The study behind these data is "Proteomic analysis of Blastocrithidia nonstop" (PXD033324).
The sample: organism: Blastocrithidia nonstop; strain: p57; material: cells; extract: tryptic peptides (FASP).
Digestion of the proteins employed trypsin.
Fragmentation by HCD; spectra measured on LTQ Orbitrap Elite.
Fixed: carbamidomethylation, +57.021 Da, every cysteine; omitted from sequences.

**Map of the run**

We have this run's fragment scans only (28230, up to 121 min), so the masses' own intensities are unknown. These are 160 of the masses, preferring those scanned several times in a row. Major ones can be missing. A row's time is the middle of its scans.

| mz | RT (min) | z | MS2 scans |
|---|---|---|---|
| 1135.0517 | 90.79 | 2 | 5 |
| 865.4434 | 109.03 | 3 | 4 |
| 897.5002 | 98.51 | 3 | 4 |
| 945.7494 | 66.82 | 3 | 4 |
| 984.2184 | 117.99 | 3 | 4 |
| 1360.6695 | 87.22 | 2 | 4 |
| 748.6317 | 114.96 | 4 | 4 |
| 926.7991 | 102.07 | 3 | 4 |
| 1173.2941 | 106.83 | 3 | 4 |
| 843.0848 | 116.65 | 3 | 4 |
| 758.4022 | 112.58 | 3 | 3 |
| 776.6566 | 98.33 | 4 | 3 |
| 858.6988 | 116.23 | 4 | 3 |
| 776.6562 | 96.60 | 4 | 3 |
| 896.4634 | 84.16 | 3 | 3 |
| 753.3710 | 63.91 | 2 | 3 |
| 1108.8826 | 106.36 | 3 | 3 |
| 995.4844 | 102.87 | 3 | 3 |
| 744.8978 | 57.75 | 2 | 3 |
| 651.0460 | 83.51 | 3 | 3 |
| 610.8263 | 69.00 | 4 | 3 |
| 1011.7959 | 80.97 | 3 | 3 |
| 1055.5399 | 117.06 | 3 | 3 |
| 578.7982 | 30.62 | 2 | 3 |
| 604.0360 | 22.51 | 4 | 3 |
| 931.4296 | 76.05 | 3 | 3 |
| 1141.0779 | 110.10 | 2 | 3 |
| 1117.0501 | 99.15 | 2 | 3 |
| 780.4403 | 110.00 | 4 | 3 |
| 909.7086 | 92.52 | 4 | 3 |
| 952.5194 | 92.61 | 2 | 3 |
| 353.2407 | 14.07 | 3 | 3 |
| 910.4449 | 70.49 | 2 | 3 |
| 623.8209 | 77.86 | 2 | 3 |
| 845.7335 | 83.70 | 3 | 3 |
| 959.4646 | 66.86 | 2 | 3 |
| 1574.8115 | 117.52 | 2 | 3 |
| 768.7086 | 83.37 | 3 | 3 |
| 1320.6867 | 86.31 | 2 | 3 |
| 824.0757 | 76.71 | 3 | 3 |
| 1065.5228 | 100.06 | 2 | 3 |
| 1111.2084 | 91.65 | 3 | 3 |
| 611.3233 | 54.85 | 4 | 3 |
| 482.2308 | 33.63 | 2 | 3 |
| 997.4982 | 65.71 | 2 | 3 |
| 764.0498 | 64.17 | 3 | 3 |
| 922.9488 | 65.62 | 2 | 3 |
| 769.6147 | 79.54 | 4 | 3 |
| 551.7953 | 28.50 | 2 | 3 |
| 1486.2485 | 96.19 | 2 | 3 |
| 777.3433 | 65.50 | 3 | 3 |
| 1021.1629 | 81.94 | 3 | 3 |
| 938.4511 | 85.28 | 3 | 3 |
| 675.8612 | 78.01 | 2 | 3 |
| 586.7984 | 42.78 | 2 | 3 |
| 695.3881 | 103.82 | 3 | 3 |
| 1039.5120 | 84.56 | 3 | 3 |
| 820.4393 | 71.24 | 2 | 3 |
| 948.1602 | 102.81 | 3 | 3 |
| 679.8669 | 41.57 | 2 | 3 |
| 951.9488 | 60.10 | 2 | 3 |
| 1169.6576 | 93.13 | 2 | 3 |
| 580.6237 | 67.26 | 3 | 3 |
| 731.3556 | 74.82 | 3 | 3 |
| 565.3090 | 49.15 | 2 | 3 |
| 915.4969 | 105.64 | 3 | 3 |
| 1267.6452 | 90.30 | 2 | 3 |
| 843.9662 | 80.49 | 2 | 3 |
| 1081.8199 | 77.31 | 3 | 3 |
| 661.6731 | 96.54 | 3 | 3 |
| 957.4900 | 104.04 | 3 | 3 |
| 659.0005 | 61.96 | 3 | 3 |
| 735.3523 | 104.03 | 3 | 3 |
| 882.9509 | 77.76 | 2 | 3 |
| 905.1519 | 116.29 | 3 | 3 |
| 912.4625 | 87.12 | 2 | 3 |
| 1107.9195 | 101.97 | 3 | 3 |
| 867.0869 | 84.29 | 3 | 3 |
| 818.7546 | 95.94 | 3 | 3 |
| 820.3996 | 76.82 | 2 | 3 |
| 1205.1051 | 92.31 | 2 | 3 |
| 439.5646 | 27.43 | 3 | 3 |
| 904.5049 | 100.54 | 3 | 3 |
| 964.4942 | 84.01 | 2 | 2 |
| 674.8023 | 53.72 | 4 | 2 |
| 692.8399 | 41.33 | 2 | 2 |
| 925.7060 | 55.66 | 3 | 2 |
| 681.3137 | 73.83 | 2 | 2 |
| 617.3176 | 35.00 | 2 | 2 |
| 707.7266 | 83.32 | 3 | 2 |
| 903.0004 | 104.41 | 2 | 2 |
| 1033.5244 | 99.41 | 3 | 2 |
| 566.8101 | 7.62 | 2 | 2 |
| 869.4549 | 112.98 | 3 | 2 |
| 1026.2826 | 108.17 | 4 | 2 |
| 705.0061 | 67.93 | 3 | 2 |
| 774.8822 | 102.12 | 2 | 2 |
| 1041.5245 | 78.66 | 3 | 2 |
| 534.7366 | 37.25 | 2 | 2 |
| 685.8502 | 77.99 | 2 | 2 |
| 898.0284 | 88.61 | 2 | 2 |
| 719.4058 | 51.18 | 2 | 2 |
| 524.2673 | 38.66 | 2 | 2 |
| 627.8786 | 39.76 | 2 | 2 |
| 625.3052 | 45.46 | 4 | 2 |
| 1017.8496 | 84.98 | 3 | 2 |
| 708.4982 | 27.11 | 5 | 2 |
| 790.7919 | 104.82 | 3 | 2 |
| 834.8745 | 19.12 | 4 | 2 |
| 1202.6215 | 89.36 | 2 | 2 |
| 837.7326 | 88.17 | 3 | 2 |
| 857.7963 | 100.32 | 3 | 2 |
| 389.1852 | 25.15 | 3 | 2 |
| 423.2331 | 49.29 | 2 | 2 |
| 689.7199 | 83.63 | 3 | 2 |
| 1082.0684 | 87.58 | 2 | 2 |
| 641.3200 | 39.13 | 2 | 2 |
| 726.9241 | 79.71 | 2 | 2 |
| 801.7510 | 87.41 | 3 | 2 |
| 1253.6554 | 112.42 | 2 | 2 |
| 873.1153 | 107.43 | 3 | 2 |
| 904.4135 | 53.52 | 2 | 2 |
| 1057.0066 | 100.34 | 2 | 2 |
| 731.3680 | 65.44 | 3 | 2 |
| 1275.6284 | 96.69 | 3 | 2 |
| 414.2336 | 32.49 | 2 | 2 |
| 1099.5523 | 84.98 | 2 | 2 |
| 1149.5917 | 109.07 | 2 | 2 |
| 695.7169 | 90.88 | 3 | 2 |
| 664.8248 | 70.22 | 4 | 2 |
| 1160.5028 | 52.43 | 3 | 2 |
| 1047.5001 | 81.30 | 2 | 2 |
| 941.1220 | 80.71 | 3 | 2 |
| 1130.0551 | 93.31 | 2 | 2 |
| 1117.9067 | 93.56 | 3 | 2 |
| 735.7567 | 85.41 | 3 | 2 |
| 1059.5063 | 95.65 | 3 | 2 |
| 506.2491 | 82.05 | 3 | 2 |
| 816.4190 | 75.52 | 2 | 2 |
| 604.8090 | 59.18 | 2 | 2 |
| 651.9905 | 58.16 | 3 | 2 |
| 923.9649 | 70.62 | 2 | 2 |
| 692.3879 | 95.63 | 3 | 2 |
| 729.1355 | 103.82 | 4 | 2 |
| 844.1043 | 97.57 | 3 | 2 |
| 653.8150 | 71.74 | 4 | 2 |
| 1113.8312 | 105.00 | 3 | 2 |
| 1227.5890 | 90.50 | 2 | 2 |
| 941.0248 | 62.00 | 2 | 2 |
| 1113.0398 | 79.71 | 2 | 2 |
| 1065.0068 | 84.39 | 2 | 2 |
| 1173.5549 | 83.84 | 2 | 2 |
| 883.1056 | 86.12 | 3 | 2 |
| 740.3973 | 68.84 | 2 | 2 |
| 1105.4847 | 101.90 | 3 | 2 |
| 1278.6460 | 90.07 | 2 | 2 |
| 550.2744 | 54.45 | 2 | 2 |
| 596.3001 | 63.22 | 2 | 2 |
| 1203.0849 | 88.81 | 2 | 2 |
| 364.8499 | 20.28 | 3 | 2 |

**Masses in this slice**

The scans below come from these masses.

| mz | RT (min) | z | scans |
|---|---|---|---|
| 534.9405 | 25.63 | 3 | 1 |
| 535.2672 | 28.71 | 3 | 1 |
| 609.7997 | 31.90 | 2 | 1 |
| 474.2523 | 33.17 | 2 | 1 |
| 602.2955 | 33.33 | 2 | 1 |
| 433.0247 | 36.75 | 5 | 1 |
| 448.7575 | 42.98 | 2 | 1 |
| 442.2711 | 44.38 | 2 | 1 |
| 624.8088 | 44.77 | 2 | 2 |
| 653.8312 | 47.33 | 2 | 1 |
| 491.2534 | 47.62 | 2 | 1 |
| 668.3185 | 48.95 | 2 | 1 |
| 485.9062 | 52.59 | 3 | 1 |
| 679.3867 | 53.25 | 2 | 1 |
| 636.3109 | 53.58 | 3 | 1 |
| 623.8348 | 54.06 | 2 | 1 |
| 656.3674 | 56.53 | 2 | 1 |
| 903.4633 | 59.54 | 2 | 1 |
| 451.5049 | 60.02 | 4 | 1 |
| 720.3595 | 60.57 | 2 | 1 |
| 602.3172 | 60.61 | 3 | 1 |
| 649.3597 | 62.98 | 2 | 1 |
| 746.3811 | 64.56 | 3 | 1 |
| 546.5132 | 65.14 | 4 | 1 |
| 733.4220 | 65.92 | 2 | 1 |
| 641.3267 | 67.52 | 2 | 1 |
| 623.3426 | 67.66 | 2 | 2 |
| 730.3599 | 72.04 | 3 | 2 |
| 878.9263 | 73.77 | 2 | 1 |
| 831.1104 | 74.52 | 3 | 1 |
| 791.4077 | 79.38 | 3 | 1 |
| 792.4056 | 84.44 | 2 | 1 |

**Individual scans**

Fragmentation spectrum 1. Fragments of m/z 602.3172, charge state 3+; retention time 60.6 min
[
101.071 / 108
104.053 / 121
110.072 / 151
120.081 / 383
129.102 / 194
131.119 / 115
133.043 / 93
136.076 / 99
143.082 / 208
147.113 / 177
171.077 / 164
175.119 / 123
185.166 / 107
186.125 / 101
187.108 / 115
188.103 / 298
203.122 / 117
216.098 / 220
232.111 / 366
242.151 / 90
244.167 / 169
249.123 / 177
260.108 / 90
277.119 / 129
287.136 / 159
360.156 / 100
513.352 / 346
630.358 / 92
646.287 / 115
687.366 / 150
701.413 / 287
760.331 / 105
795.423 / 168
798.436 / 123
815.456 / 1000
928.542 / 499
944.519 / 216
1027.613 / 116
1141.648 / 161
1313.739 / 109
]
Ion assignments: y(1) at 147.113 | y(4) at 513.352 | y(6) at 701.413 | y(7) at 815.456 | y(8) at 928.542 | y(9) at 1027.613 | y(10) at 1141.648 | y(12) at 1313.739 | y(14)(2+) at 795.423 | b(2) at 216.098 | y(1)-H2O at 129.102 | y(7)-NH3 at 798.436 | b(6)-H2O at 646.287 | b(7)-H2O at 760.331 | a(2) at 188.103 | internal TF at 249.123 | internal FE at 277.119 | internal TAN at 287.136 | Imm-M at 104.053 | Imm-F at 120.081
Proposed peptide: NTFETANVINGMPLRK 99%

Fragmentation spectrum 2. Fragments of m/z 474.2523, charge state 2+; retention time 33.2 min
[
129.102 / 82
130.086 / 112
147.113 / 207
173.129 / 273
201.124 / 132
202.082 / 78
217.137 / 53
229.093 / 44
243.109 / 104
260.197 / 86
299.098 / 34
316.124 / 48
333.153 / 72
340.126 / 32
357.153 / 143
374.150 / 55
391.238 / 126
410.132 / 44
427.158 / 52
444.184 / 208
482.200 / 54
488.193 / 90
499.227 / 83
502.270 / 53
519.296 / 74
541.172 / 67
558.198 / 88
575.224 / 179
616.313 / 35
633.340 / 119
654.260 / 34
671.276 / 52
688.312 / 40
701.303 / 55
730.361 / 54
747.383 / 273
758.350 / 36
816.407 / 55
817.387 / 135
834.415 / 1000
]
Ion assignments: y(1) at 147.113 | y(2) at 260.197 | y(3) at 391.238 | y(4) at 519.296 | y(5) at 633.340 | y(6) at 747.383 | y(7) at 834.415 | b(2) at 201.124 | b(6) at 688.312 | y(1)-H2O at 129.102 | y(1)-NH3 at 130.086 | y(4)-NH3 at 502.270 | y(5)-NH3 at 616.313 | y(6)-NH3 at 730.361 | y(7)-H2O at 816.407 | y(7)-NH3 at 817.387 | b(6)-NH3 at 671.276 | a(2) at 173.129 | internal SN at 202.082 | internal NN at 229.093 | internal NQ at 243.109 | internal SNN at 316.124 | internal NNQ at 357.153 | internal NQM at 374.150 | internal SNNQ at 444.184 | internal NNQM at 488.193
Proposed peptide: ISNNQMIK 99%

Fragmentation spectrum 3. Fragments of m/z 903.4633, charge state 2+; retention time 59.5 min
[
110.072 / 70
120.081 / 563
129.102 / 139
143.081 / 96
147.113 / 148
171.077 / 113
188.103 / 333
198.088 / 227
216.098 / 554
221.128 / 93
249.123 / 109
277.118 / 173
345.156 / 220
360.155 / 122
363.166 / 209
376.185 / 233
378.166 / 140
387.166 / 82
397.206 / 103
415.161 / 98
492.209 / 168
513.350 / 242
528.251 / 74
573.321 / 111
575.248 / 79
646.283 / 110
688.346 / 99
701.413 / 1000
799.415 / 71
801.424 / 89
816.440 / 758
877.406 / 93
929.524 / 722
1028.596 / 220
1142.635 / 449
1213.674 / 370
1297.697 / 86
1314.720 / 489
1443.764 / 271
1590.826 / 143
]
Compared with scan 1, the neutral mass is about 0.98 Da heavier. The peaks in common include that scan's b(2), y(1), y(4) and y(6). Shifted by that mass: scan 1's y(7) to 816.440, y(8) to 929.524, y(9) to 1028.596, y(10) to 1142.635, y(12) to 1314.720.
Ion assignments: y(1) at 147.113 | y(4) at 513.350 | y(6) at 701.413 | y(7) at 816.440 | y(8) at 929.524 | y(9) at 1028.596 | y(10) at 1142.635 | y(11) at 1213.674 | y(12) at 1314.720 | y(13) at 1443.764 | y(14) at 1590.826 | b(2) at 216.098 | b(3) at 363.166 | b(4) at 492.209 | b(8) at 877.406 | y(1)-H2O at 129.102 | y(7)-NH3 at 799.415 | y(12)-NH3 at 1297.697 | b(2)-H2O at 198.088 | b(3)-H2O at 345.156 | b(5)-H2O at 575.248 | b(6)-H2O at 646.283 | a(2) at 188.103 | internal TF-CO at 221.128 | internal TF at 249.123 | internal FE at 277.118 | internal TFE-H2O at 360.155 | internal TFE at 378.166 | Imm-F at 120.081
Proposed peptide: NTFETANVIN[Deamidated]GMPLRK 99%

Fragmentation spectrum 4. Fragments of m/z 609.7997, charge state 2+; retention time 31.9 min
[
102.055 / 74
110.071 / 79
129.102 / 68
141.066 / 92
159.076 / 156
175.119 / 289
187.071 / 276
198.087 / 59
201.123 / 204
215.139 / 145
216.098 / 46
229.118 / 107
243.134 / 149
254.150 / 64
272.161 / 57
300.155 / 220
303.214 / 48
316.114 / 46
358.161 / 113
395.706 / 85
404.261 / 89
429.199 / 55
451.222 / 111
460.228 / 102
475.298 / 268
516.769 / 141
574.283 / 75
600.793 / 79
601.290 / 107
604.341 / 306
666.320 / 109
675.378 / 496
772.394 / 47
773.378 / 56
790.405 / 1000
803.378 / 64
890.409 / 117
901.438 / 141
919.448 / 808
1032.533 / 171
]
Ion assignments: y(1) at 175.119 | y(2) at 303.214 | y(3) at 404.261 | y(4) at 475.298 | y(5) at 604.341 | y(6) at 675.378 | y(7) at 790.405 | y(7)(2+) at 395.706 | y(8) at 919.448 | y(8)(2+) at 460.228 | y(9) at 1032.533 | y(9)(2+) at 516.769 | y(10)(2+) at 574.283 | b(2) at 187.071 | b(3) at 300.155 | b(4) at 429.199 | y(7)-H2O at 772.394 | y(7)-NH3 at 773.378 | y(8)-H2O at 901.438 | y(8)-H2O(2+) at 451.222 | a(2) at 159.076 | a(3) at 272.161 | precursor-H2O(2+) at 600.793 | precursor-NH3(2+) at 601.290 | internal DL-CO at 201.123 | internal LE-CO at 215.139 | internal DL at 229.118 | internal LE at 243.134 | internal EDA at 316.114 | internal DLE at 358.161 | Imm-E at 102.055
Proposed peptide: ADLEDAEATKR 99%

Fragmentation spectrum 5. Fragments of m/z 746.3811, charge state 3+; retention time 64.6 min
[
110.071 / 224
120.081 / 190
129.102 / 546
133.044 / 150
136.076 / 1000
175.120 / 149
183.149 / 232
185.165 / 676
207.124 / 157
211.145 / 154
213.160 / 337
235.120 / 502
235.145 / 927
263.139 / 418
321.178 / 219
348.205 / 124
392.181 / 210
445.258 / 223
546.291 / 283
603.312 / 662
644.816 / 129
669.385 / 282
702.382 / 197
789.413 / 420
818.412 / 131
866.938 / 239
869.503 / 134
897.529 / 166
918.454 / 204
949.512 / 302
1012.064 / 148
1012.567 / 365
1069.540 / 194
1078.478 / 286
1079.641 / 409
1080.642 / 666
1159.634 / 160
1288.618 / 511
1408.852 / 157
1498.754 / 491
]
Ion assignments: y(3) at 321.178 | y(5) at 546.291 | y(6) at 603.312 | y(7) at 702.382 | y(8) at 789.413 | y(9) at 918.454 | y(10) at 1078.478 | y(12) at 1288.618 | y(12)(2+) at 644.816 | y(14) at 1498.754 | y(15)(2+) at 818.412 | y(16)(2+) at 866.938 | y(19)(2+) at 1069.540 | b(2) at 263.139 | b(3) at 392.181 | b(8) at 949.512 | b(10) at 1159.634 | y(1)-H2O at 129.102 | a(2) at 235.145 | internal IP-CO at 183.149 | internal PH-CO at 207.124 | internal IP at 211.145 | internal PH at 235.120 | internal IPH at 348.205 | internal IPHP at 445.258 | Imm-H at 110.071 | Imm-C(cam) at 133.044 | Imm-Y at 136.076
Proposed peptide: VYEIPHPIPICESVGPQSSK 99%

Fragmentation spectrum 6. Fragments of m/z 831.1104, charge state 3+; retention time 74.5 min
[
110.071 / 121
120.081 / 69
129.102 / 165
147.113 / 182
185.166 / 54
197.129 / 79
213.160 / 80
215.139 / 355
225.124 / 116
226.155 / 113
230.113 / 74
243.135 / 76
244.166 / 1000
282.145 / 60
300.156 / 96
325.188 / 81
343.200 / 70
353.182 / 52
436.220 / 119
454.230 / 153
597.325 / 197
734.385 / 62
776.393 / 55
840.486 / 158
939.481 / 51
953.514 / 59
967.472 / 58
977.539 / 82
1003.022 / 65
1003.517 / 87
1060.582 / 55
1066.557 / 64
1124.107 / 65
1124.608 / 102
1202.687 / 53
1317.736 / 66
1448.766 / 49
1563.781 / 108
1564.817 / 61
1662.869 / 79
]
Ion assignments: y(1) at 147.113 | y(2) at 244.166 | y(8) at 840.486 | y(9) at 977.539 | y(17)(2+) at 953.514 | y(19)(2+) at 1060.582 | y(21)(2+) at 1124.608 | b(2) at 243.135 | b(3) at 300.156 | b(21)(2+) at 1124.107 | y(1)-H2O at 129.102 | y(2)-H2O at 226.155 | b(2)-H2O at 225.124 | b(3)-H2O at 282.145 | b(4)-H2O at 353.182 | b(5)-H2O at 454.230 | a(2) at 215.139 | internal LV-CO at 185.166 | internal LV at 213.160 | internal GAT at 230.113 | internal DKV at 343.200 | internal PTGLID at 597.325 | Imm-H at 110.071
Proposed peptide: EIGATLVDMDKVQLHPTGLIDPK via the M+1 peak 90%

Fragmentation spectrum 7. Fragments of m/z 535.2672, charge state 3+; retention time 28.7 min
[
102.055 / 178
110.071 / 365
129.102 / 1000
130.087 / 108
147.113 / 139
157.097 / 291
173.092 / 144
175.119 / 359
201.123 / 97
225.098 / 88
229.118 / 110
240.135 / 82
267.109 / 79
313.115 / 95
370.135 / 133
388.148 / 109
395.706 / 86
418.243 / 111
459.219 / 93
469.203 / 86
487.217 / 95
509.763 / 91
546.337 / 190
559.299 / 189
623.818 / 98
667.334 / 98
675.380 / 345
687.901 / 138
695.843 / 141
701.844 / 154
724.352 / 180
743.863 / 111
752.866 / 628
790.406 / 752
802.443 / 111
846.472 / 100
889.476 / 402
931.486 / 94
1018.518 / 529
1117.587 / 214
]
Ion assignments: y(1) at 175.119 | y(3) at 418.243 | y(4) at 546.337 | y(5) at 675.380 | y(6) at 790.406 | y(6)(2+) at 395.706 | y(7) at 889.476 | y(8) at 1018.518 | y(8)(2+) at 509.763 | y(9) at 1117.587 | y(9)(2+) at 559.299 | y(10)(2+) at 623.818 | y(11)(2+) at 667.334 | y(12)(2+) at 695.843 | y(13)(2+) at 724.352 | y(14)(2+) at 752.866 | b(2) at 157.097 | b(6) at 487.217 | y(14)-H2O(2+) at 743.863 | b(6)-H2O at 469.203 | a(2) at 129.102 | a(6) at 459.219 | internal EV-CO at 201.123 | internal EV at 229.118 | Imm-E at 102.055
Proposed peptide: VGGGSEVEVN[Deamidated]EKKDR 99%

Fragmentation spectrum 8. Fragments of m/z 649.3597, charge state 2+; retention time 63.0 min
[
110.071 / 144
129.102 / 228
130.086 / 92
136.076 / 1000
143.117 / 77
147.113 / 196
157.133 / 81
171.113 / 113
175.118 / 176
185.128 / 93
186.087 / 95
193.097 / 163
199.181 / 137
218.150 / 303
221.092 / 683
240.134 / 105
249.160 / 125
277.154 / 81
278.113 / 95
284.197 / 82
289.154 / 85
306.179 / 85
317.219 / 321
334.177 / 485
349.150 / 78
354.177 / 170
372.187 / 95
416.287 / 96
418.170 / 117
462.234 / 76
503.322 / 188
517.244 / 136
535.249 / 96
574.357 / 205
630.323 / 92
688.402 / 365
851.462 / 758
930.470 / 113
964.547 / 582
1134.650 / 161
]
Ion assignments: y(1) at 147.113 | y(2) at 218.150 | y(3) at 317.219 | y(4) at 416.287 | y(5) at 503.322 | y(6) at 574.357 | y(7) at 688.402 | y(8) at 851.462 | y(9) at 964.547 | y(11) at 1134.650 | b(2) at 221.092 | b(3) at 334.177 | y(1)-H2O at 129.102 | y(1)-NH3 at 130.086 | a(2) at 193.097 | a(3) at 306.179 | internal GI-CO at 143.117 | internal GI at 171.113 | internal NA at 186.087 | internal LY-CO at 249.160 | internal LY at 277.154 | internal YN at 278.113 | internal GIL at 284.197 | internal YNA at 349.150 | internal NASV at 372.187 | internal LYNA at 462.234 | Imm-Y at 136.076
Proposed peptide: YGILYNASVVAK 99%

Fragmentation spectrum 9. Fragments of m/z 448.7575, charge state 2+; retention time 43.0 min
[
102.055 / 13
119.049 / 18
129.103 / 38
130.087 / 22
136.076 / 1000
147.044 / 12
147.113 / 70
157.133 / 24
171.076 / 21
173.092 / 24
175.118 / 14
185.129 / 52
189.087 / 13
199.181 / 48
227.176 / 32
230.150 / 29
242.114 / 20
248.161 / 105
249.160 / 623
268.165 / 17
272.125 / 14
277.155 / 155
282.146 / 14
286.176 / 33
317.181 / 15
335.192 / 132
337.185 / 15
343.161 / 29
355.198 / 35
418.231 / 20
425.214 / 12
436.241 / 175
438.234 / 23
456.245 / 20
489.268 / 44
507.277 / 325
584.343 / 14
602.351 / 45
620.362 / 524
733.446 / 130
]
Ion assignments: y(1) at 147.113 | y(2) at 248.161 | y(3) at 335.192 | y(4) at 436.241 | y(5) at 507.277 | y(6) at 620.362 | y(7) at 733.446 | b(2) at 277.155 | y(1)-H2O at 129.103 | y(1)-NH3 at 130.087 | y(2)-H2O at 230.150 | y(3)-H2O at 317.181 | y(4)-H2O at 418.231 | y(5)-H2O at 489.268 | y(6)-H2O at 602.351 | a(2) at 249.160 | internal IA-CO at 157.133 | internal TS-H2O at 171.076 | internal AT at 173.092 | internal IA at 185.129 | internal TS at 189.087 | internal II-CO at 199.181 | internal II at 227.176 | internal IAT-H2O at 268.165 | internal IAT at 286.176 | Imm-Y at 136.076
Proposed peptide: YIIATSTK 99%

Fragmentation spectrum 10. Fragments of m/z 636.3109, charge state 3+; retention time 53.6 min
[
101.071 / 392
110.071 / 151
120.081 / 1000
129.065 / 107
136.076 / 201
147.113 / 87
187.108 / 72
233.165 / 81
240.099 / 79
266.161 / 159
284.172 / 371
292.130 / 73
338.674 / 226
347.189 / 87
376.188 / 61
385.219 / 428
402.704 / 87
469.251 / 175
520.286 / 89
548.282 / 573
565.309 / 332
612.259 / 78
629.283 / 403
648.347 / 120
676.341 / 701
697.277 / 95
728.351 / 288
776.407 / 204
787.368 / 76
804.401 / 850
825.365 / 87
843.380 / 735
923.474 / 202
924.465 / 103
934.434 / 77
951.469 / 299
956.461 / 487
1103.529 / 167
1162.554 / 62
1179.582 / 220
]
Ion assignments: y(1) at 147.113 | y(2) at 284.172 | y(4) at 469.251 | y(5) at 629.283 | y(6) at 728.351 | y(7) at 843.380 | y(8) at 956.461 | y(9) at 1103.529 | b(3) at 385.219 | b(4) at 548.282 | b(5) at 676.341 | b(5)(2+) at 338.674 | b(6) at 804.401 | b(6)(2+) at 402.704 | b(7) at 951.469 | b(9) at 1179.582 | y(2)-H2O at 266.161 | y(5)-NH3 at 612.259 | y(7)-H2O at 825.365 | b(2)-NH3(2+) at 120.081 | b(6)-NH3 at 787.368 | b(7)-NH3 at 934.434 | b(9)-NH3 at 1162.554 | a(4) at 520.286 | a(5) at 648.347 | a(6) at 776.407 | a(7) at 923.474 | internal YQ at 292.130 | internal FLD at 376.188 | Imm-Q at 101.071 | Imm-H at 110.071 | Imm-Y at 136.076
Proposed peptide: RVEYQQFLDVCGQHK 99%

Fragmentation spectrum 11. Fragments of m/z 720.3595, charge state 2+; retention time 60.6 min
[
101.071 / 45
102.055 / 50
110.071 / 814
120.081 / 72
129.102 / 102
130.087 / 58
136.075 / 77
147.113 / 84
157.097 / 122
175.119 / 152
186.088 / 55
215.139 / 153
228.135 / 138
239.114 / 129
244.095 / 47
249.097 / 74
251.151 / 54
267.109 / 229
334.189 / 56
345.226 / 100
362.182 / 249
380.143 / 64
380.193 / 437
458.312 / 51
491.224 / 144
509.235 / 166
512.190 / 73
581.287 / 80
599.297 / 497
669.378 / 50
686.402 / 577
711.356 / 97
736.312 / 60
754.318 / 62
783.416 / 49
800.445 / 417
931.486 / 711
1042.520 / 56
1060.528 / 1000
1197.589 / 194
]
Ion assignments: y(1) at 175.119 | y(3) at 345.226 | y(4) at 458.312 | y(6) at 686.402 | y(7) at 800.445 | y(8) at 931.486 | y(9) at 1060.528 | y(10) at 1197.589 | y(10)(2+) at 599.297 | b(3) at 380.193 | b(4) at 509.235 | b(6) at 754.318 | y(6)-NH3 at 669.378 | y(7)-NH3 at 783.416 | y(9)-H2O at 1042.520 | b(3)-H2O at 362.182 | b(4)-H2O at 491.224 | b(6)-H2O at 736.312 | a(1) at 102.055 | a(2) at 215.139 | precursor-H2O(2+) at 711.356 | internal HE-CO at 239.114 | internal HE-H2O at 249.097 | internal LH at 251.151 | internal HE at 267.109 | internal HEMN at 512.190 | Imm-H at 110.071
Proposed peptide: ELHEMNPMLGLR 99%

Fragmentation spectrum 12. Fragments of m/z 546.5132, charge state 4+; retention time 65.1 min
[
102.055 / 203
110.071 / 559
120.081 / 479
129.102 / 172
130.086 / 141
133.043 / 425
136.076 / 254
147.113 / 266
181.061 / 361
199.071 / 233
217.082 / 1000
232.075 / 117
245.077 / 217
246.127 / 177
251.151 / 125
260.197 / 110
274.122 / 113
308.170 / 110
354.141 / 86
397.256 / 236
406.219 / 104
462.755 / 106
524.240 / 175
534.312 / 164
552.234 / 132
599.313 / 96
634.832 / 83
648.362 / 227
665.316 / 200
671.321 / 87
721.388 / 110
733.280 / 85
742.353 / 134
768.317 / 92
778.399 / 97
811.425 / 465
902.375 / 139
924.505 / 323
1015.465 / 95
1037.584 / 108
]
Ion assignments: y(1) at 147.113 | y(2) at 260.197 | y(3) at 397.256 | y(4) at 534.312 | y(5) at 648.362 | y(6) at 811.425 | y(6)(2+) at 406.219 | y(7) at 924.505 | y(7)(2+) at 462.755 | y(8) at 1037.584 | y(9)(2+) at 599.313 | y(10)(2+) at 634.832 | b(2) at 245.077 | b(7) at 768.317 | y(1)-H2O at 129.102 | y(1)-NH3 at 130.086 | a(2) at 217.082 | internal AC at 232.075 | internal CL-CO at 246.127 | internal LH at 251.151 | internal CL at 274.122 | internal GLH at 308.170 | internal HTD at 354.141 | internal YNHH at 552.234 | Imm-E at 102.055 | Imm-H at 110.071 | Imm-F at 120.081 | Imm-C(cam) at 133.043 | Imm-Y at 136.076
Proposed peptide: DEGLHTDFACLLYNHHIK 99%

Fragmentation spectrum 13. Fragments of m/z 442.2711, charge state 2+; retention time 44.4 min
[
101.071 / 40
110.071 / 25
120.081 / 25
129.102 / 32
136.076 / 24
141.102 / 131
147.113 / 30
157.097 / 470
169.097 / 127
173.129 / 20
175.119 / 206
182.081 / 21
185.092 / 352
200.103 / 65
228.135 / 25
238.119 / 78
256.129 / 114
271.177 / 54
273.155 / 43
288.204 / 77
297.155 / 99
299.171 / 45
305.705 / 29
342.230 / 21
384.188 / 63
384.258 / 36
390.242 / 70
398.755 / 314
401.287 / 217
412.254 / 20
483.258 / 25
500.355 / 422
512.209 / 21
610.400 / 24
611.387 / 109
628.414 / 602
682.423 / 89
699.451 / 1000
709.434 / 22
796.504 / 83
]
Ion assignments: y(1) at 175.119 | y(2) at 288.204 | y(3) at 401.287 | y(4) at 500.355 | y(5) at 628.414 | y(6) at 699.451 | y(7) at 796.504 | y(7)(2+) at 398.755 | b(2) at 185.092 | b(3) at 256.129 | b(4) at 384.188 | b(5) at 483.258 | y(2)-NH3 at 271.177 | y(3)-NH3 at 384.258 | y(5)-NH3 at 611.387 | y(6)-NH3 at 682.423 | y(7)-NH3(2+) at 390.242 | b(3)-H2O at 238.119 | a(2) at 157.097 | a(3) at 228.135 | internal PA-CO at 141.102 | internal PA at 169.097 | internal AQ at 200.103 | internal PAQ at 297.155 | internal AQV at 299.171 | internal AQVL at 412.254 | Imm-Q at 101.071
Proposed peptide: SPAQVLIR 99%

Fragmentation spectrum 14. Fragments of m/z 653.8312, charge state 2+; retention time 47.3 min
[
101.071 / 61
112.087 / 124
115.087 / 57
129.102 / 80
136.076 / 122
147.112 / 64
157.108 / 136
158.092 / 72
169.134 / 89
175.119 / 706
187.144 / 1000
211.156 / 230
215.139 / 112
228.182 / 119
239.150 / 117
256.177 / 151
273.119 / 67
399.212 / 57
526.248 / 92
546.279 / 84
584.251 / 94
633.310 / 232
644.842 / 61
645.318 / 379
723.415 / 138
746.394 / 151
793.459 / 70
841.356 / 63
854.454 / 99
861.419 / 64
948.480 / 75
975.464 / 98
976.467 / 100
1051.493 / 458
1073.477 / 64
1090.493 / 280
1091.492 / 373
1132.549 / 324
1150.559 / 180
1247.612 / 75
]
Ion assignments: y(1) at 175.119 | y(4) at 584.251 | y(6) at 841.356 | y(8) at 1051.493 | y(8)(2+) at 526.248 | y(9) at 1150.559 | b(2) at 256.177 | b(6) at 723.415 | b(7) at 854.454 | b(9) at 1132.549 | y(1)-H2O at 157.108 | y(1)-NH3 at 158.092 | y(2)-NH3 at 273.119 | b(2)-NH3 at 239.150 | a(2) at 228.182 | precursor-NH3(2+) at 645.318 | Imm-Q at 101.071 | Imm-R-NH3 at 112.087 | Imm-Y at 136.076
Proposed peptide: RVPLQEMYDR 99%
Probably mixed in: TIDNDLSFSHR [z=2] - b(2) at 215.139 | y(3) at 399.212 | y(4) at 546.279 | y(5) at 633.310 | y(6) at 746.394 | y(7) at 861.419 | y(8) at 975.464 | y(9) at 1090.493

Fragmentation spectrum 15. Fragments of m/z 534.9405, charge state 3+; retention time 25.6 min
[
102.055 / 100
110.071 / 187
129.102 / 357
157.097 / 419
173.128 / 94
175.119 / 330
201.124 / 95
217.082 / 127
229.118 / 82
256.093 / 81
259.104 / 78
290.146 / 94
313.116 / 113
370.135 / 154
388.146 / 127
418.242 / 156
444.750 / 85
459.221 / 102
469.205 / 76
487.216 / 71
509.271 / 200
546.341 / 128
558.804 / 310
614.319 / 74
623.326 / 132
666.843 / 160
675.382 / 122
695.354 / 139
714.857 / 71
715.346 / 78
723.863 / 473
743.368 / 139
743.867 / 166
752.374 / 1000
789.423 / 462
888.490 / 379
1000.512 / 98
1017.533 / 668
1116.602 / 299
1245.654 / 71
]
Relative to scan 7, the neutral mass is about 0.98 Da lighter. The peaks in common include that scan's b(2), b(6), y(1), y(3), y(4) and y(5). Moved by the same mass, divided by the ion's charge: scan 7's y(6) to 789.423, y(7) to 888.490, y(8) to 1017.533, y(8)(2+) to 509.271, y(9) to 1116.602.
Ion assignments: y(1) at 175.119 | y(2) at 290.146 | y(3) at 418.242 | y(4) at 546.341 | y(5) at 675.382 | y(6) at 789.423 | y(7) at 888.490 | y(7)(2+) at 444.750 | y(8) at 1017.533 | y(8)(2+) at 509.271 | y(9) at 1116.602 | y(9)(2+) at 558.804 | y(10) at 1245.654 | y(10)(2+) at 623.326 | y(11)(2+) at 666.843 | y(12)(2+) at 695.354 | y(13)(2+) at 723.863 | y(14)(2+) at 752.374 | b(2) at 157.097 | b(6) at 487.216 | b(14)(2+) at 714.857 | y(8)-NH3 at 1000.512 | y(10)-H2O(2+) at 614.319 | y(13)-NH3(2+) at 715.346 | y(14)-H2O(2+) at 743.368 | y(14)-NH3(2+) at 743.867 | b(6)-H2O at 469.205 | a(2) at 129.102 | a(6) at 459.221 | internal EV-CO at 201.124 | internal SE at 217.082 | internal EV at 229.118 | internal GGGS at 259.104 | Imm-E at 102.055
Proposed peptide: VGGGSEVEVNEKKDR 99%

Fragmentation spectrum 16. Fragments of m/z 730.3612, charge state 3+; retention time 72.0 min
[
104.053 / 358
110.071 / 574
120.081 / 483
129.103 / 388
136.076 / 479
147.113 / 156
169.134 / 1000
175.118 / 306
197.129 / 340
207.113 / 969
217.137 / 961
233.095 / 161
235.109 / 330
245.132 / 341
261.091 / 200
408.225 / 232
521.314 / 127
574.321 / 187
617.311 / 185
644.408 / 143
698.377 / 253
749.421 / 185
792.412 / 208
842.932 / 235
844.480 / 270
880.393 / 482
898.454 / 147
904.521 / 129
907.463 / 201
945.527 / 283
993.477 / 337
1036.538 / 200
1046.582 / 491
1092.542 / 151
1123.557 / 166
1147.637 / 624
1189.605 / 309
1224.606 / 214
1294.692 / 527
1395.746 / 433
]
Ion assignments: y(1) at 175.118 | y(5) at 644.408 | y(7) at 844.480 | y(8) at 945.527 | y(9) at 1046.582 | y(10) at 1147.637 | y(10)(2+) at 574.321 | y(11) at 1294.692 | y(12) at 1395.746 | y(12)(2+) at 698.377 | y(14)(2+) at 792.412 | y(15)(2+) at 842.932 | y(16)(2+) at 907.463 | b(2) at 245.132 | y(16)-H2O(2+) at 898.454 | a(2) at 217.137 | internal MT at 233.095 | internal ME at 261.091 | Imm-M at 104.053 | Imm-F at 120.081
Proposed peptide: IMMETGMTFTTTAEKEIVR 99%

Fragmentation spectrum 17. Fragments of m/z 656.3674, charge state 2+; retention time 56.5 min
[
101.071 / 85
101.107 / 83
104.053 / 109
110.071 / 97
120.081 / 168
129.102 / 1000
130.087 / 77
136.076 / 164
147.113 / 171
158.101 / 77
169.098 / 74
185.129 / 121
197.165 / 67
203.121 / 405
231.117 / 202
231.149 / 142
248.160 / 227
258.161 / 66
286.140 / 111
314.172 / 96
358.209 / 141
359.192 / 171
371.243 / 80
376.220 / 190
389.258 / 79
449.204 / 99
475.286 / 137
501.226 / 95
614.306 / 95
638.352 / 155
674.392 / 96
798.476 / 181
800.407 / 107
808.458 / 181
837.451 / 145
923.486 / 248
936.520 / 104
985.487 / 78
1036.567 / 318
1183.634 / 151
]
Ion assignments: y(1) at 147.113 | y(2) at 248.160 | y(3) at 376.220 | y(4) at 475.286 | y(5) at 638.352 | y(7) at 808.458 | y(8) at 923.486 | y(9) at 1036.567 | y(10) at 1183.634 | b(3) at 389.258 | b(6) at 674.392 | b(7) at 837.451 | b(8) at 936.520 | y(1)-H2O at 129.102 | y(1)-NH3 at 130.087 | y(3)-H2O at 358.209 | y(3)-NH3 at 359.192 | b(2)-H2O at 258.161 | b(3)-H2O at 371.243 | a(1) at 101.107 | internal LDG at 286.140 | internal DGIY at 449.204 | Imm-Q at 101.071 | Imm-F at 120.081 | Imm-Y at 136.076
Proposed peptide: KFLDGIYVQTK 99%

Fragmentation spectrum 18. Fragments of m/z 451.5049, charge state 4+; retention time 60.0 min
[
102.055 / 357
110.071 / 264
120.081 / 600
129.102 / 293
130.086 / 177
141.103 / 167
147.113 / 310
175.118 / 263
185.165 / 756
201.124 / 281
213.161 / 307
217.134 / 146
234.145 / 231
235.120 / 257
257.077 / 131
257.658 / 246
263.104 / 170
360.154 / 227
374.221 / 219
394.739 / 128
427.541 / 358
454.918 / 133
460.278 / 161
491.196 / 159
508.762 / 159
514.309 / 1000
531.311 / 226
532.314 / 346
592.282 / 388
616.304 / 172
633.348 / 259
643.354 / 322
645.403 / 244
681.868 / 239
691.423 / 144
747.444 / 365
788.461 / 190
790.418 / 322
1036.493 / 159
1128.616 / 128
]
Ion assignments: y(1) at 147.113 | y(2) at 234.145 | y(7) at 747.444 | y(7)(2+) at 374.221 | y(10) at 1128.616 | y(11)(2+) at 633.348 | y(12)(2+) at 681.868 | y(12)(3+) at 454.918 | b(2) at 213.161 | y(1)-H2O at 129.102 | y(1)-NH3 at 130.086 | a(2) at 185.165 | internal PHMLH at 616.304 | Imm-E at 102.055 | Imm-H at 110.071 | Imm-F at 120.081
Proposed peptide: VIVEPHMLHPGVFISK 90%

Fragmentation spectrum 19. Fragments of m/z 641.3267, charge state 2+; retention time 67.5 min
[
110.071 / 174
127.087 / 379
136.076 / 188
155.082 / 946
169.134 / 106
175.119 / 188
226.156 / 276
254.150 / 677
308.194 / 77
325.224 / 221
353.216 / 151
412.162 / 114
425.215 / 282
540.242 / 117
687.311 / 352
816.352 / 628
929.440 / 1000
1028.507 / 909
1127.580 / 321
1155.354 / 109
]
Ion assignments: y(1) at 175.119 | y(3) at 425.215 | y(4) at 540.242 | y(5) at 687.311 | y(6) at 816.352 | y(7) at 929.440 | y(8) at 1028.507 | y(9) at 1127.580 | b(2) at 155.082 | b(3) at 254.150 | b(4) at 353.216 | a(2) at 127.087 | a(3) at 226.156 | a(4) at 325.224 | Imm-Y at 136.076
Proposed peptide: GPVVLEFDSYR 99%

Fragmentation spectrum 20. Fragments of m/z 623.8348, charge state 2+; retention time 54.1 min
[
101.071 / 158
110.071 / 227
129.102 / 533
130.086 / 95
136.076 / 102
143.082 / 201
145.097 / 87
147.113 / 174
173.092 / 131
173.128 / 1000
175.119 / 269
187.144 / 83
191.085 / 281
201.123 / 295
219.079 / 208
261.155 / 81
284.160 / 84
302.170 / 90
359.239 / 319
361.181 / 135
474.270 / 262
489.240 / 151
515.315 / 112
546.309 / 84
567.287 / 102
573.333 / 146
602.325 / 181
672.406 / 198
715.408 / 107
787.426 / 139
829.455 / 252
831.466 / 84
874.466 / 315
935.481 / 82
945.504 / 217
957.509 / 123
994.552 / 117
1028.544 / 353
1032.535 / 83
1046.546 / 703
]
Ion assignments: y(1) at 175.119 | y(3) at 359.239 | y(4) at 474.270 | y(5) at 573.333 | y(6) at 672.406 | y(7) at 787.426 | y(8) at 874.466 | y(9) at 945.504 | y(10) at 1046.546 | b(2) at 201.123 | b(3) at 302.170 | y(10)-H2O at 1028.544 | b(3)-H2O at 284.160 | a(2) at 173.128 | internal TA-CO at 145.097 | internal TA at 173.092
Proposed peptide: TVTASDVVN[Deamidated]ALR 99%

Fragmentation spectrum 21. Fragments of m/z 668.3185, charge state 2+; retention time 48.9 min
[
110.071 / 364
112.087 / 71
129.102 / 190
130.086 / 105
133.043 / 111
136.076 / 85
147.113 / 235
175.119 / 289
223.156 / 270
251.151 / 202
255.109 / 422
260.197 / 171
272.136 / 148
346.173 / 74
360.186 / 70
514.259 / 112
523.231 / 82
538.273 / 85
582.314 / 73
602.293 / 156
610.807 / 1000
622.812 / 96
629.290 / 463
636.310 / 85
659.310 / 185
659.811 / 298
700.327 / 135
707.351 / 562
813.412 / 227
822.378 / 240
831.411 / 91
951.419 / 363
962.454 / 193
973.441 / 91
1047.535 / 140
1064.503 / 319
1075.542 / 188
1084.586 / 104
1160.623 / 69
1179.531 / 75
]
Ion assignments: y(1) at 175.119 | y(4) at 523.231 | y(5) at 636.310 | y(6) at 707.351 | y(7) at 822.378 | y(8) at 951.419 | y(9) at 1064.503 | y(10)(2+) at 610.807 | b(2) at 272.136 | b(4) at 514.259 | b(5) at 629.290 | b(6) at 700.327 | b(7) at 813.412 | b(8) at 973.441 | y(3)-NH3 at 346.173 | y(10)-NH3(2+) at 602.293 | b(2)-NH3 at 255.109 | precursor-H2O(2+) at 659.310 | precursor-NH3(2+) at 659.811 | Imm-R-NH3 at 112.087 | Imm-C(cam) at 133.043
Proposed peptide: DRIEDALCSTR 99%

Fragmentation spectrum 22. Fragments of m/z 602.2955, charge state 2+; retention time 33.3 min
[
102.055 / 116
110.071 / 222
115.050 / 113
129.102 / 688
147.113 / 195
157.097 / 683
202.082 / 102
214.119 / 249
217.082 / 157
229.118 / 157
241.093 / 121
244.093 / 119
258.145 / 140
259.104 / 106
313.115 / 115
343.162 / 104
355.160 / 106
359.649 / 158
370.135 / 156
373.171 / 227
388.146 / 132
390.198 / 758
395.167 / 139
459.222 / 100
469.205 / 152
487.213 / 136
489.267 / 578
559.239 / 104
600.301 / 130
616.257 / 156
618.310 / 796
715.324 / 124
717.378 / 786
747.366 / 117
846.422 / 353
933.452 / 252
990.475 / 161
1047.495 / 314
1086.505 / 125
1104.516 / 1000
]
Against scan 15, the neutral mass is about 399.22 Da lighter. The peaks in common include scan 15's b(2) and b(6). Shifted by that mass: scan 15's y(4) to 147.113 (y(1) here), y(6) to 390.198 (y(3) here), y(7) to 489.267 (y(4) here), y(8) to 618.310 (y(5) here), y(9) to 717.378 (y(6) here).
Ion assignments: y(1) at 147.113 | y(3) at 390.198 | y(4) at 489.267 | y(5) at 618.310 | y(6) at 717.378 | y(7) at 846.422 | y(8) at 933.452 | y(9) at 990.475 | y(10) at 1047.495 | y(11) at 1104.516 | b(2) at 157.097 | b(3) at 214.119 | b(6) at 487.213 | b(8) at 715.324 | y(2)-H2O at 258.145 | y(3)-NH3 at 373.171 | y(5)-H2O at 600.301 | y(11)-H2O at 1086.505 | b(6)-H2O at 469.205 | a(2) at 129.102 | a(6) at 459.222 | internal GG at 115.050 | internal GGS at 202.082 | internal SE at 217.082 | internal EV at 229.118 | internal NE at 244.093 | internal GGGS at 259.104 | internal EVN at 343.162 | Imm-E at 102.055
Proposed peptide: VGGGSEVEVNEK 99%

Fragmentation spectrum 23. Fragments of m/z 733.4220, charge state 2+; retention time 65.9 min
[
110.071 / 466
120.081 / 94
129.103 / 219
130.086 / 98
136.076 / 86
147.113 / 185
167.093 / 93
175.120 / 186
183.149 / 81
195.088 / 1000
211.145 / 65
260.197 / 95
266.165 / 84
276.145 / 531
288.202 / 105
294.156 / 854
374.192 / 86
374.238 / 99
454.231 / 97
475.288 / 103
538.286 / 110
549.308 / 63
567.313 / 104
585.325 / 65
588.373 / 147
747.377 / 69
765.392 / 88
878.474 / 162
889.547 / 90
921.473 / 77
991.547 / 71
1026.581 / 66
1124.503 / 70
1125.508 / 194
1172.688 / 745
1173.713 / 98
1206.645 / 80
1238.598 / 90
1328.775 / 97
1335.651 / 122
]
Ion assignments: y(1) at 147.113 | y(2) at 260.197 | y(3) at 374.238 | y(4) at 475.288 | y(5) at 588.373 | y(8) at 889.547 | y(11) at 1172.688 | y(13) at 1328.775 | b(2) at 195.088 | b(3) at 294.156 | b(8) at 765.392 | b(9) at 878.474 | b(10) at 991.547 | b(12) at 1206.645 | y(1)-H2O at 129.103 | y(1)-NH3 at 130.086 | b(3)-H2O at 276.145 | b(8)-H2O at 747.377 | b(8)-H2O(2+) at 374.192 | a(2) at 167.093 | a(3) at 266.165 | internal PSVSTI at 585.325 | Imm-H at 110.071
Proposed peptide: HGVPSVSTILTNIK 99%

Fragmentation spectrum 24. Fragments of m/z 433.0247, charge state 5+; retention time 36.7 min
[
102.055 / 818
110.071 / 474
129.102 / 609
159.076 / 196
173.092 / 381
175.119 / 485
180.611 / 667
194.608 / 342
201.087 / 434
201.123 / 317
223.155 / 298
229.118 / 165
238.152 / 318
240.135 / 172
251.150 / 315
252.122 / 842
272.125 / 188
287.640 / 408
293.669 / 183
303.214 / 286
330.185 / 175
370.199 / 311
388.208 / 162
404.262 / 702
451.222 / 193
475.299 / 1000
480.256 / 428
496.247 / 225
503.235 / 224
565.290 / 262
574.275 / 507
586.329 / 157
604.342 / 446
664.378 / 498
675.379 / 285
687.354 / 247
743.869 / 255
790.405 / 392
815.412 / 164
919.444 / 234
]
Compared with scan 4, this peptide measures about 942.50 Da heavier. The peaks in common include that scan's y(1), y(2), y(3), y(4), y(5), y(6), y(7) and y(8).
Ion assignments: y(1) at 175.119 | y(2) at 303.214 | y(3) at 404.262 | y(4) at 475.299 | y(4)(2+) at 238.152 | y(5) at 604.342 | y(6) at 675.379 | y(7) at 790.405 | y(8) at 919.444 | b(2) at 251.150 | b(3) at 388.208 | b(3)(2+) at 194.608 | b(4) at 503.235 | b(4)(2+) at 252.122 | b(5) at 574.275 | b(5)(2+) at 287.640 | b(6) at 687.354 | b(7) at 815.412 | b(10)(2+) at 565.290 | b(13)(2+) at 743.869 | b(13)(3+) at 496.247 | y(5)-H2O at 586.329 | y(5)-H2O(2+) at 293.669 | y(8)-H2O(2+) at 451.222 | b(3)-H2O at 370.199 | a(2) at 223.155 | internal AT at 173.092 | internal AE at 201.087 | internal DL-CO at 201.123 | internal DL at 229.118 | internal AEA at 272.125 | Imm-E at 102.055 | Imm-H at 110.071
Proposed peptide: HIHDAIQKADLEDAEATKR 99%

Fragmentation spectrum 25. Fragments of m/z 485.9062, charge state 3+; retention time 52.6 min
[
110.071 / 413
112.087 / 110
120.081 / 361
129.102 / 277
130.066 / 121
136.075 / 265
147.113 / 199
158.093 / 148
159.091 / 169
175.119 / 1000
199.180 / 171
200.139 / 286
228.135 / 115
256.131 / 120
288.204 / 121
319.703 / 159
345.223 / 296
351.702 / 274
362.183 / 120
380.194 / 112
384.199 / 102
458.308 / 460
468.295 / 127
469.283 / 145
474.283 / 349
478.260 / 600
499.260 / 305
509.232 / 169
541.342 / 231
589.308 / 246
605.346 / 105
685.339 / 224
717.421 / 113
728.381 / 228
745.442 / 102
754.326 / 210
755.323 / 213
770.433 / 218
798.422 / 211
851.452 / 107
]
Against scan 11, the neutral mass is about 15.99 Da heavier. Shared peaks include that scan's b(3), b(4), b(6), y(1), y(3) and y(4).
Ion assignments: y(1) at 175.119 | y(2) at 288.204 | y(3) at 345.223 | y(4) at 458.308 | y(5) at 605.346 | y(6)(2+) at 351.702 | b(3) at 380.194 | b(4) at 509.232 | b(6) at 754.326 | y(1)-NH3 at 158.093 | y(5)-CH4SO at 541.342 | y(6)-CH4SO(2+) at 319.703 | b(3)-H2O at 362.183 | Imm-H at 110.071 | Imm-R-NH3 at 112.087
Proposed peptide: ELHEMNPM[Oxidation]LGLR 99%

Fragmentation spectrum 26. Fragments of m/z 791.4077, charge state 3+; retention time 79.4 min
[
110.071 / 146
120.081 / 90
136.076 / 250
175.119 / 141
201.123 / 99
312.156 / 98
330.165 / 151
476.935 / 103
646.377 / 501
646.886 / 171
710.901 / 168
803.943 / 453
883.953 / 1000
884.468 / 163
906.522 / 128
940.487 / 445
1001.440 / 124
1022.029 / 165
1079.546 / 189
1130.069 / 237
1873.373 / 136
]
Ion assignments: y(1) at 175.119 | y(12)(2+) at 646.377 | y(13)(2+) at 710.901 | y(14)(2+) at 803.943 | y(15)(2+) at 883.953 | y(16)(2+) at 940.487 | y(17)(2+) at 1022.029 | y(18)(2+) at 1079.546 | y(19)(2+) at 1130.069 | b(3) at 330.165 | y(8)-NH3 at 906.522 | b(3)-H2O at 312.156 | Imm-Y at 136.076
Proposed peptide: ITDYLCWEGPTIPRPVLEGR 90%

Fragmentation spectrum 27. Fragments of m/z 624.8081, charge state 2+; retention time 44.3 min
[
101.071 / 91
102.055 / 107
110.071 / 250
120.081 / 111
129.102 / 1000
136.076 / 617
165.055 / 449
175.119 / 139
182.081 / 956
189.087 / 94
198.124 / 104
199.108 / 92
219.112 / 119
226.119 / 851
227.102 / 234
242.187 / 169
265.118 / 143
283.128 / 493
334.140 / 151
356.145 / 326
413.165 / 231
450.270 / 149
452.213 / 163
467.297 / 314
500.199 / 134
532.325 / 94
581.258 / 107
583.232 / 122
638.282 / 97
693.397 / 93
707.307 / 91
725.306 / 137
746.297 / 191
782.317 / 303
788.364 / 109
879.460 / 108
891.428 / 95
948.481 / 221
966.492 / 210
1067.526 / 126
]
Ion assignments: y(1) at 182.081 | y(2) at 283.128 | y(7) at 782.317 | b(2) at 242.187 | b(4) at 467.297 | b(6) at 693.397 | b(8) at 879.460 | b(9) at 966.492 | b(10) at 1067.526 | y(2)-H2O at 265.118 | b(4)-NH3 at 450.270 | b(9)-H2O at 948.481 | internal ST at 189.087 | internal PQ-CO at 198.124 | internal PE-CO at 199.108 | internal PQ at 226.119 | internal PE at 227.102 | internal PEE at 356.145 | internal PEEG at 413.165 | internal PQPE at 452.213 | internal PEEGS at 500.199 | internal PQPEE at 581.258 | internal PQPEEG at 638.282 | Imm-Q at 101.071 | Imm-E at 102.055 | Imm-Y at 136.076
Proposed peptide: KLPQPEEGSTY 99%

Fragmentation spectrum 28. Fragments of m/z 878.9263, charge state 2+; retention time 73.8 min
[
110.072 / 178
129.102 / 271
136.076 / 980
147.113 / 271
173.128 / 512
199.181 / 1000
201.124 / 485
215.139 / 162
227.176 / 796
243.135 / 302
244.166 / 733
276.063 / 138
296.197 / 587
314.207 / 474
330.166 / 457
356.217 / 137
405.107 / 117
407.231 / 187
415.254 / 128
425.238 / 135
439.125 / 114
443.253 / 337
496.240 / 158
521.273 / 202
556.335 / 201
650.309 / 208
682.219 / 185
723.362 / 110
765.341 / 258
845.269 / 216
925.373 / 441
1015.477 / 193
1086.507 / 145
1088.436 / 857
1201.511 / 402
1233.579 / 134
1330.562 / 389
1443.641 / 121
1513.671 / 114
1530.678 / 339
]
Ion assignments: y(1) at 147.113 | y(2) at 244.166 | y(3) at 407.231 | y(4) at 521.273 | y(5) at 650.309 | y(6) at 765.341 | y(7) at 925.373 | y(8) at 1088.436 | y(9) at 1201.511 | y(10) at 1330.562 | y(11) at 1443.641 | y(12) at 1530.678 | b(2) at 227.176 | b(3) at 314.207 | b(5) at 556.335 | y(1)-H2O at 129.102 | b(3)-H2O at 296.197 | a(2) at 199.181 | internal LS-CO at 173.128 | internal LS at 201.124 | internal LE-CO at 215.139 | internal LE at 243.135 | internal CD at 276.063 | internal SLE at 330.166 | internal LEI at 356.217 | internal CDE at 405.107 | internal YCD at 439.125 | internal LSLE at 443.253 | Imm-Y at 136.076
Proposed peptide: ILSLEIYCDENYPK 99%

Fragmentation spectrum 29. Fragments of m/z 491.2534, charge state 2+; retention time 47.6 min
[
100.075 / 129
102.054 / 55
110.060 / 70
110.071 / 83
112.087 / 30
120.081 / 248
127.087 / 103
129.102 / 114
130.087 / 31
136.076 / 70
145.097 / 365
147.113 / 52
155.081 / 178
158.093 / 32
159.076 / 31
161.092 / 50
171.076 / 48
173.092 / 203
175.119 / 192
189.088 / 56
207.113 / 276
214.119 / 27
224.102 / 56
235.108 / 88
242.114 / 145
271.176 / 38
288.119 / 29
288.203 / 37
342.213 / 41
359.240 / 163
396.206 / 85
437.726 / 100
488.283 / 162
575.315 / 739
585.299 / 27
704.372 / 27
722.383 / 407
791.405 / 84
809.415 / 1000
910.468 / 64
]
Ion assignments: y(1) at 175.119 | y(2) at 288.203 | y(3) at 359.240 | y(4) at 488.283 | y(5) at 575.315 | y(6) at 722.383 | y(7) at 809.415 | y(8) at 910.468 | b(2) at 173.092 | y(1)-NH3 at 158.093 | y(2)-NH3 at 271.176 | y(3)-NH3 at 342.213 | y(6)-H2O at 704.372 | y(7)-H2O at 791.405 | y(7)-H2O(2+) at 396.206 | b(2)-H2O at 155.081 | b(3)-H2O at 242.114 | a(2) at 145.097 | internal TS-CO at 161.092 | internal TS-H2O at 171.076 | internal TS at 189.088 | internal SF-CO at 207.113 | internal SF at 235.108 | internal SEA at 288.119 | Imm-E at 102.054 | Imm-R-NH3 at 112.087 | Imm-F at 120.081
Proposed peptide: ATSFSEALR 99%

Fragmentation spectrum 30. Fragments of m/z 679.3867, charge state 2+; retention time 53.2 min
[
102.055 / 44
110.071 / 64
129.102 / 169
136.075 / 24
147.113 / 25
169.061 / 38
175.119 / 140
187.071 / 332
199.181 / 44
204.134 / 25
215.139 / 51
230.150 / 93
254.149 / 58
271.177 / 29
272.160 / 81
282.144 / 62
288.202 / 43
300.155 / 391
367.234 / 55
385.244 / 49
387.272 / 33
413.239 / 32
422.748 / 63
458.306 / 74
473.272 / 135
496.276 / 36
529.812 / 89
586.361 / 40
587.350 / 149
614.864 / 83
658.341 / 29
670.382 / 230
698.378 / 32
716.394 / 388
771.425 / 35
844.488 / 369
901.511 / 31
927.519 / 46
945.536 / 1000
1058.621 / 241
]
Ion assignments: y(1) at 175.119 | y(2) at 288.202 | y(3) at 387.272 | y(4) at 458.306 | y(5) at 587.350 | y(6) at 716.394 | y(7) at 844.488 | y(7)(2+) at 422.748 | y(8) at 945.536 | y(8)(2+) at 473.272 | y(9) at 1058.621 | y(9)(2+) at 529.812 | y(10)(2+) at 586.361 | y(11)(2+) at 614.864 | b(2) at 187.071 | b(3) at 300.155 | b(4) at 413.239 | b(7) at 771.425 | y(2)-NH3 at 271.177 | y(6)-H2O at 698.378 | y(8)-H2O at 927.519 | b(2)-H2O at 169.061 | b(3)-H2O at 282.144 | b(5)-H2O at 496.276 | a(1) at 102.055 | a(3) at 272.160 | a(4) at 385.244 | precursor-H2O(2+) at 670.382 | internal IT at 215.139 | internal TK at 230.150
Proposed peptide: EGLITKEEAVLR 99%

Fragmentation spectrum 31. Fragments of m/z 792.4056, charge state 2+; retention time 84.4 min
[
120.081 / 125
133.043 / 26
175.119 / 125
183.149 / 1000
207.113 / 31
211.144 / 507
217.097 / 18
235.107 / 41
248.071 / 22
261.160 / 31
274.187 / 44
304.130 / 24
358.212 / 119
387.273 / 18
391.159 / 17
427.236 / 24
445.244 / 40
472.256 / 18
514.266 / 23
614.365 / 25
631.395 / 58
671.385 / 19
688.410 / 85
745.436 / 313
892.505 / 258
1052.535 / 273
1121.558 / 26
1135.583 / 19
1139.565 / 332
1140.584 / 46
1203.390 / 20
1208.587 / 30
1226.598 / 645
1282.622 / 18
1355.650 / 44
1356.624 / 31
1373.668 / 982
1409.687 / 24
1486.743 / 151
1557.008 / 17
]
Ion assignments: y(1) at 175.119 | y(2) at 274.187 | y(3) at 387.273 | y(5) at 631.395 | y(6) at 688.410 | y(7) at 745.436 | y(8) at 892.505 | y(9) at 1052.535 | y(10) at 1139.565 | y(11) at 1226.598 | y(12) at 1373.668 | y(13) at 1486.743 | b(2) at 211.144 | b(3) at 358.212 | b(4) at 445.244 | b(13) at 1409.687 | y(5)-NH3 at 614.365 | y(6)-NH3 at 671.385 | y(10)-H2O at 1121.558 | y(11)-H2O at 1208.587 | y(12)-H2O at 1355.650 | b(4)-H2O at 427.236 | b(5)-H2O at 514.266 | a(2) at 183.149 | internal FS-CO at 207.113 | internal FS-H2O at 217.097 | internal FS at 235.107 | internal SC at 248.071 | internal IF at 261.160 | Imm-F at 120.081 | Imm-C(cam) at 133.043
Proposed peptide: PIFSSCFGGPFLVR 99%

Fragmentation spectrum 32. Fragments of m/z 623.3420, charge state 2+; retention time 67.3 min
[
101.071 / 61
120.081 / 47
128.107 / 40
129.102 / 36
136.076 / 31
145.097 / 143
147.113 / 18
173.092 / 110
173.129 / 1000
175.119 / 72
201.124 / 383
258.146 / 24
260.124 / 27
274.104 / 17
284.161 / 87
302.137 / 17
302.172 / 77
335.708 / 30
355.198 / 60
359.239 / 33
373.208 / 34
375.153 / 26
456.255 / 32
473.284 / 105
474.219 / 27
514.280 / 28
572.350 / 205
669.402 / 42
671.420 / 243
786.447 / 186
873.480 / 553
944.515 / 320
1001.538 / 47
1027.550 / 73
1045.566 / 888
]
Against scan 20, this peptide measures about 0.99 Da lighter. The peaks in common include scan 20's b(2), b(3), y(1) and y(3). Shifted by that mass: that scan's y(4) to 473.284, y(5) to 572.350, y(6) to 671.420, y(7) to 786.447, y(8) to 873.480.
Ion assignments: y(1) at 175.119 | y(3) at 359.239 | y(4) at 473.284 | y(5) at 572.350 | y(6) at 671.420 | y(7) at 786.447 | y(8) at 873.480 | y(9) at 944.515 | y(10) at 1045.566 | b(2) at 201.124 | b(3) at 302.172 | b(4) at 373.208 | y(4)-NH3 at 456.255 | y(10)-H2O at 1027.550 | y(10)-H2O(2+) at 514.280 | b(3)-H2O at 284.161 | b(4)-H2O at 355.198 | a(2) at 173.129 | internal TA-CO at 145.097 | internal TA at 173.092 | internal TAS at 260.124 | internal ASD at 274.104 | internal SDV at 302.137 | internal TASD at 375.153
Proposed peptide: TVTASDVVNALR 99%

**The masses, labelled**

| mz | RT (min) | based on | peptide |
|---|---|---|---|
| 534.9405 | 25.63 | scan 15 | VGGGSEVEVNEKKDR |
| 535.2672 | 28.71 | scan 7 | VGGGSEVEVN[Deamidated]EKKDR |
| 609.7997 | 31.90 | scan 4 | ADLEDAEATKR |
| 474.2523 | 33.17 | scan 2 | ISNNQMIK |
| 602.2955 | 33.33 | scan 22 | VGGGSEVEVNEK |
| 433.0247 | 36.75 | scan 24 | HIHDAIQKADLEDAEATKR |
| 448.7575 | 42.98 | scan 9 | YIIATSTK |
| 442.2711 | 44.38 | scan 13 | SPAQVLIR |
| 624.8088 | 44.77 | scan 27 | KLPQPEEGSTY |
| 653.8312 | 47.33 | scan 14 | RVPLQEMYDR |
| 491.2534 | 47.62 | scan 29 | ATSFSEALR |
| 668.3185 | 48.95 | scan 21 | DRIEDALCSTR |
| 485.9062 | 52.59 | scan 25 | ELHEMNPM[Oxidation]LGLR |
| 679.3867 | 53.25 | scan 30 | EGLITKEEAVLR |
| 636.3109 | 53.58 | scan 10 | RVEYQQFLDVCGQHK |
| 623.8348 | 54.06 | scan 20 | TVTASDVVN[Deamidated]ALR |
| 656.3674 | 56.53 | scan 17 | KFLDGIYVQTK |
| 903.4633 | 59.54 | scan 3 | NTFETANVIN[Deamidated]GMPLRK |
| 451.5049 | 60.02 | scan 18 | VIVEPHMLHPGVFISK |
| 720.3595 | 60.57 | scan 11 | ELHEMNPMLGLR |
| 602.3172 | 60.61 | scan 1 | NTFETANVINGMPLRK |
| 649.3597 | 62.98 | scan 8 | YGILYNASVVAK |
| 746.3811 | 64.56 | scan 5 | VYEIPHPIPICESVGPQSSK |
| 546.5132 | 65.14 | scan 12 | DEGLHTDFACLLYNHHIK |
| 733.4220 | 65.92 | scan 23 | HGVPSVSTILTNIK |
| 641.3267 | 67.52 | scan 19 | GPVVLEFDSYR |
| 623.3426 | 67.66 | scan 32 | TVTASDVVNALR |
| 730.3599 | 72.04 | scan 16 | IMMETGMTFTTTAEKEIVR |
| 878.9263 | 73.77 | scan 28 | ILSLEIYCDENYPK |
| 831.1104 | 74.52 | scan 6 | EIGATLVDMDKVQLHPTGLIDPK via the M+1 peak |
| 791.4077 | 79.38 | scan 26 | ITDYLCWEGPTIPRPVLEGR |
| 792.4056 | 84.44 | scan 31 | PIFSSCFGGPFLVR |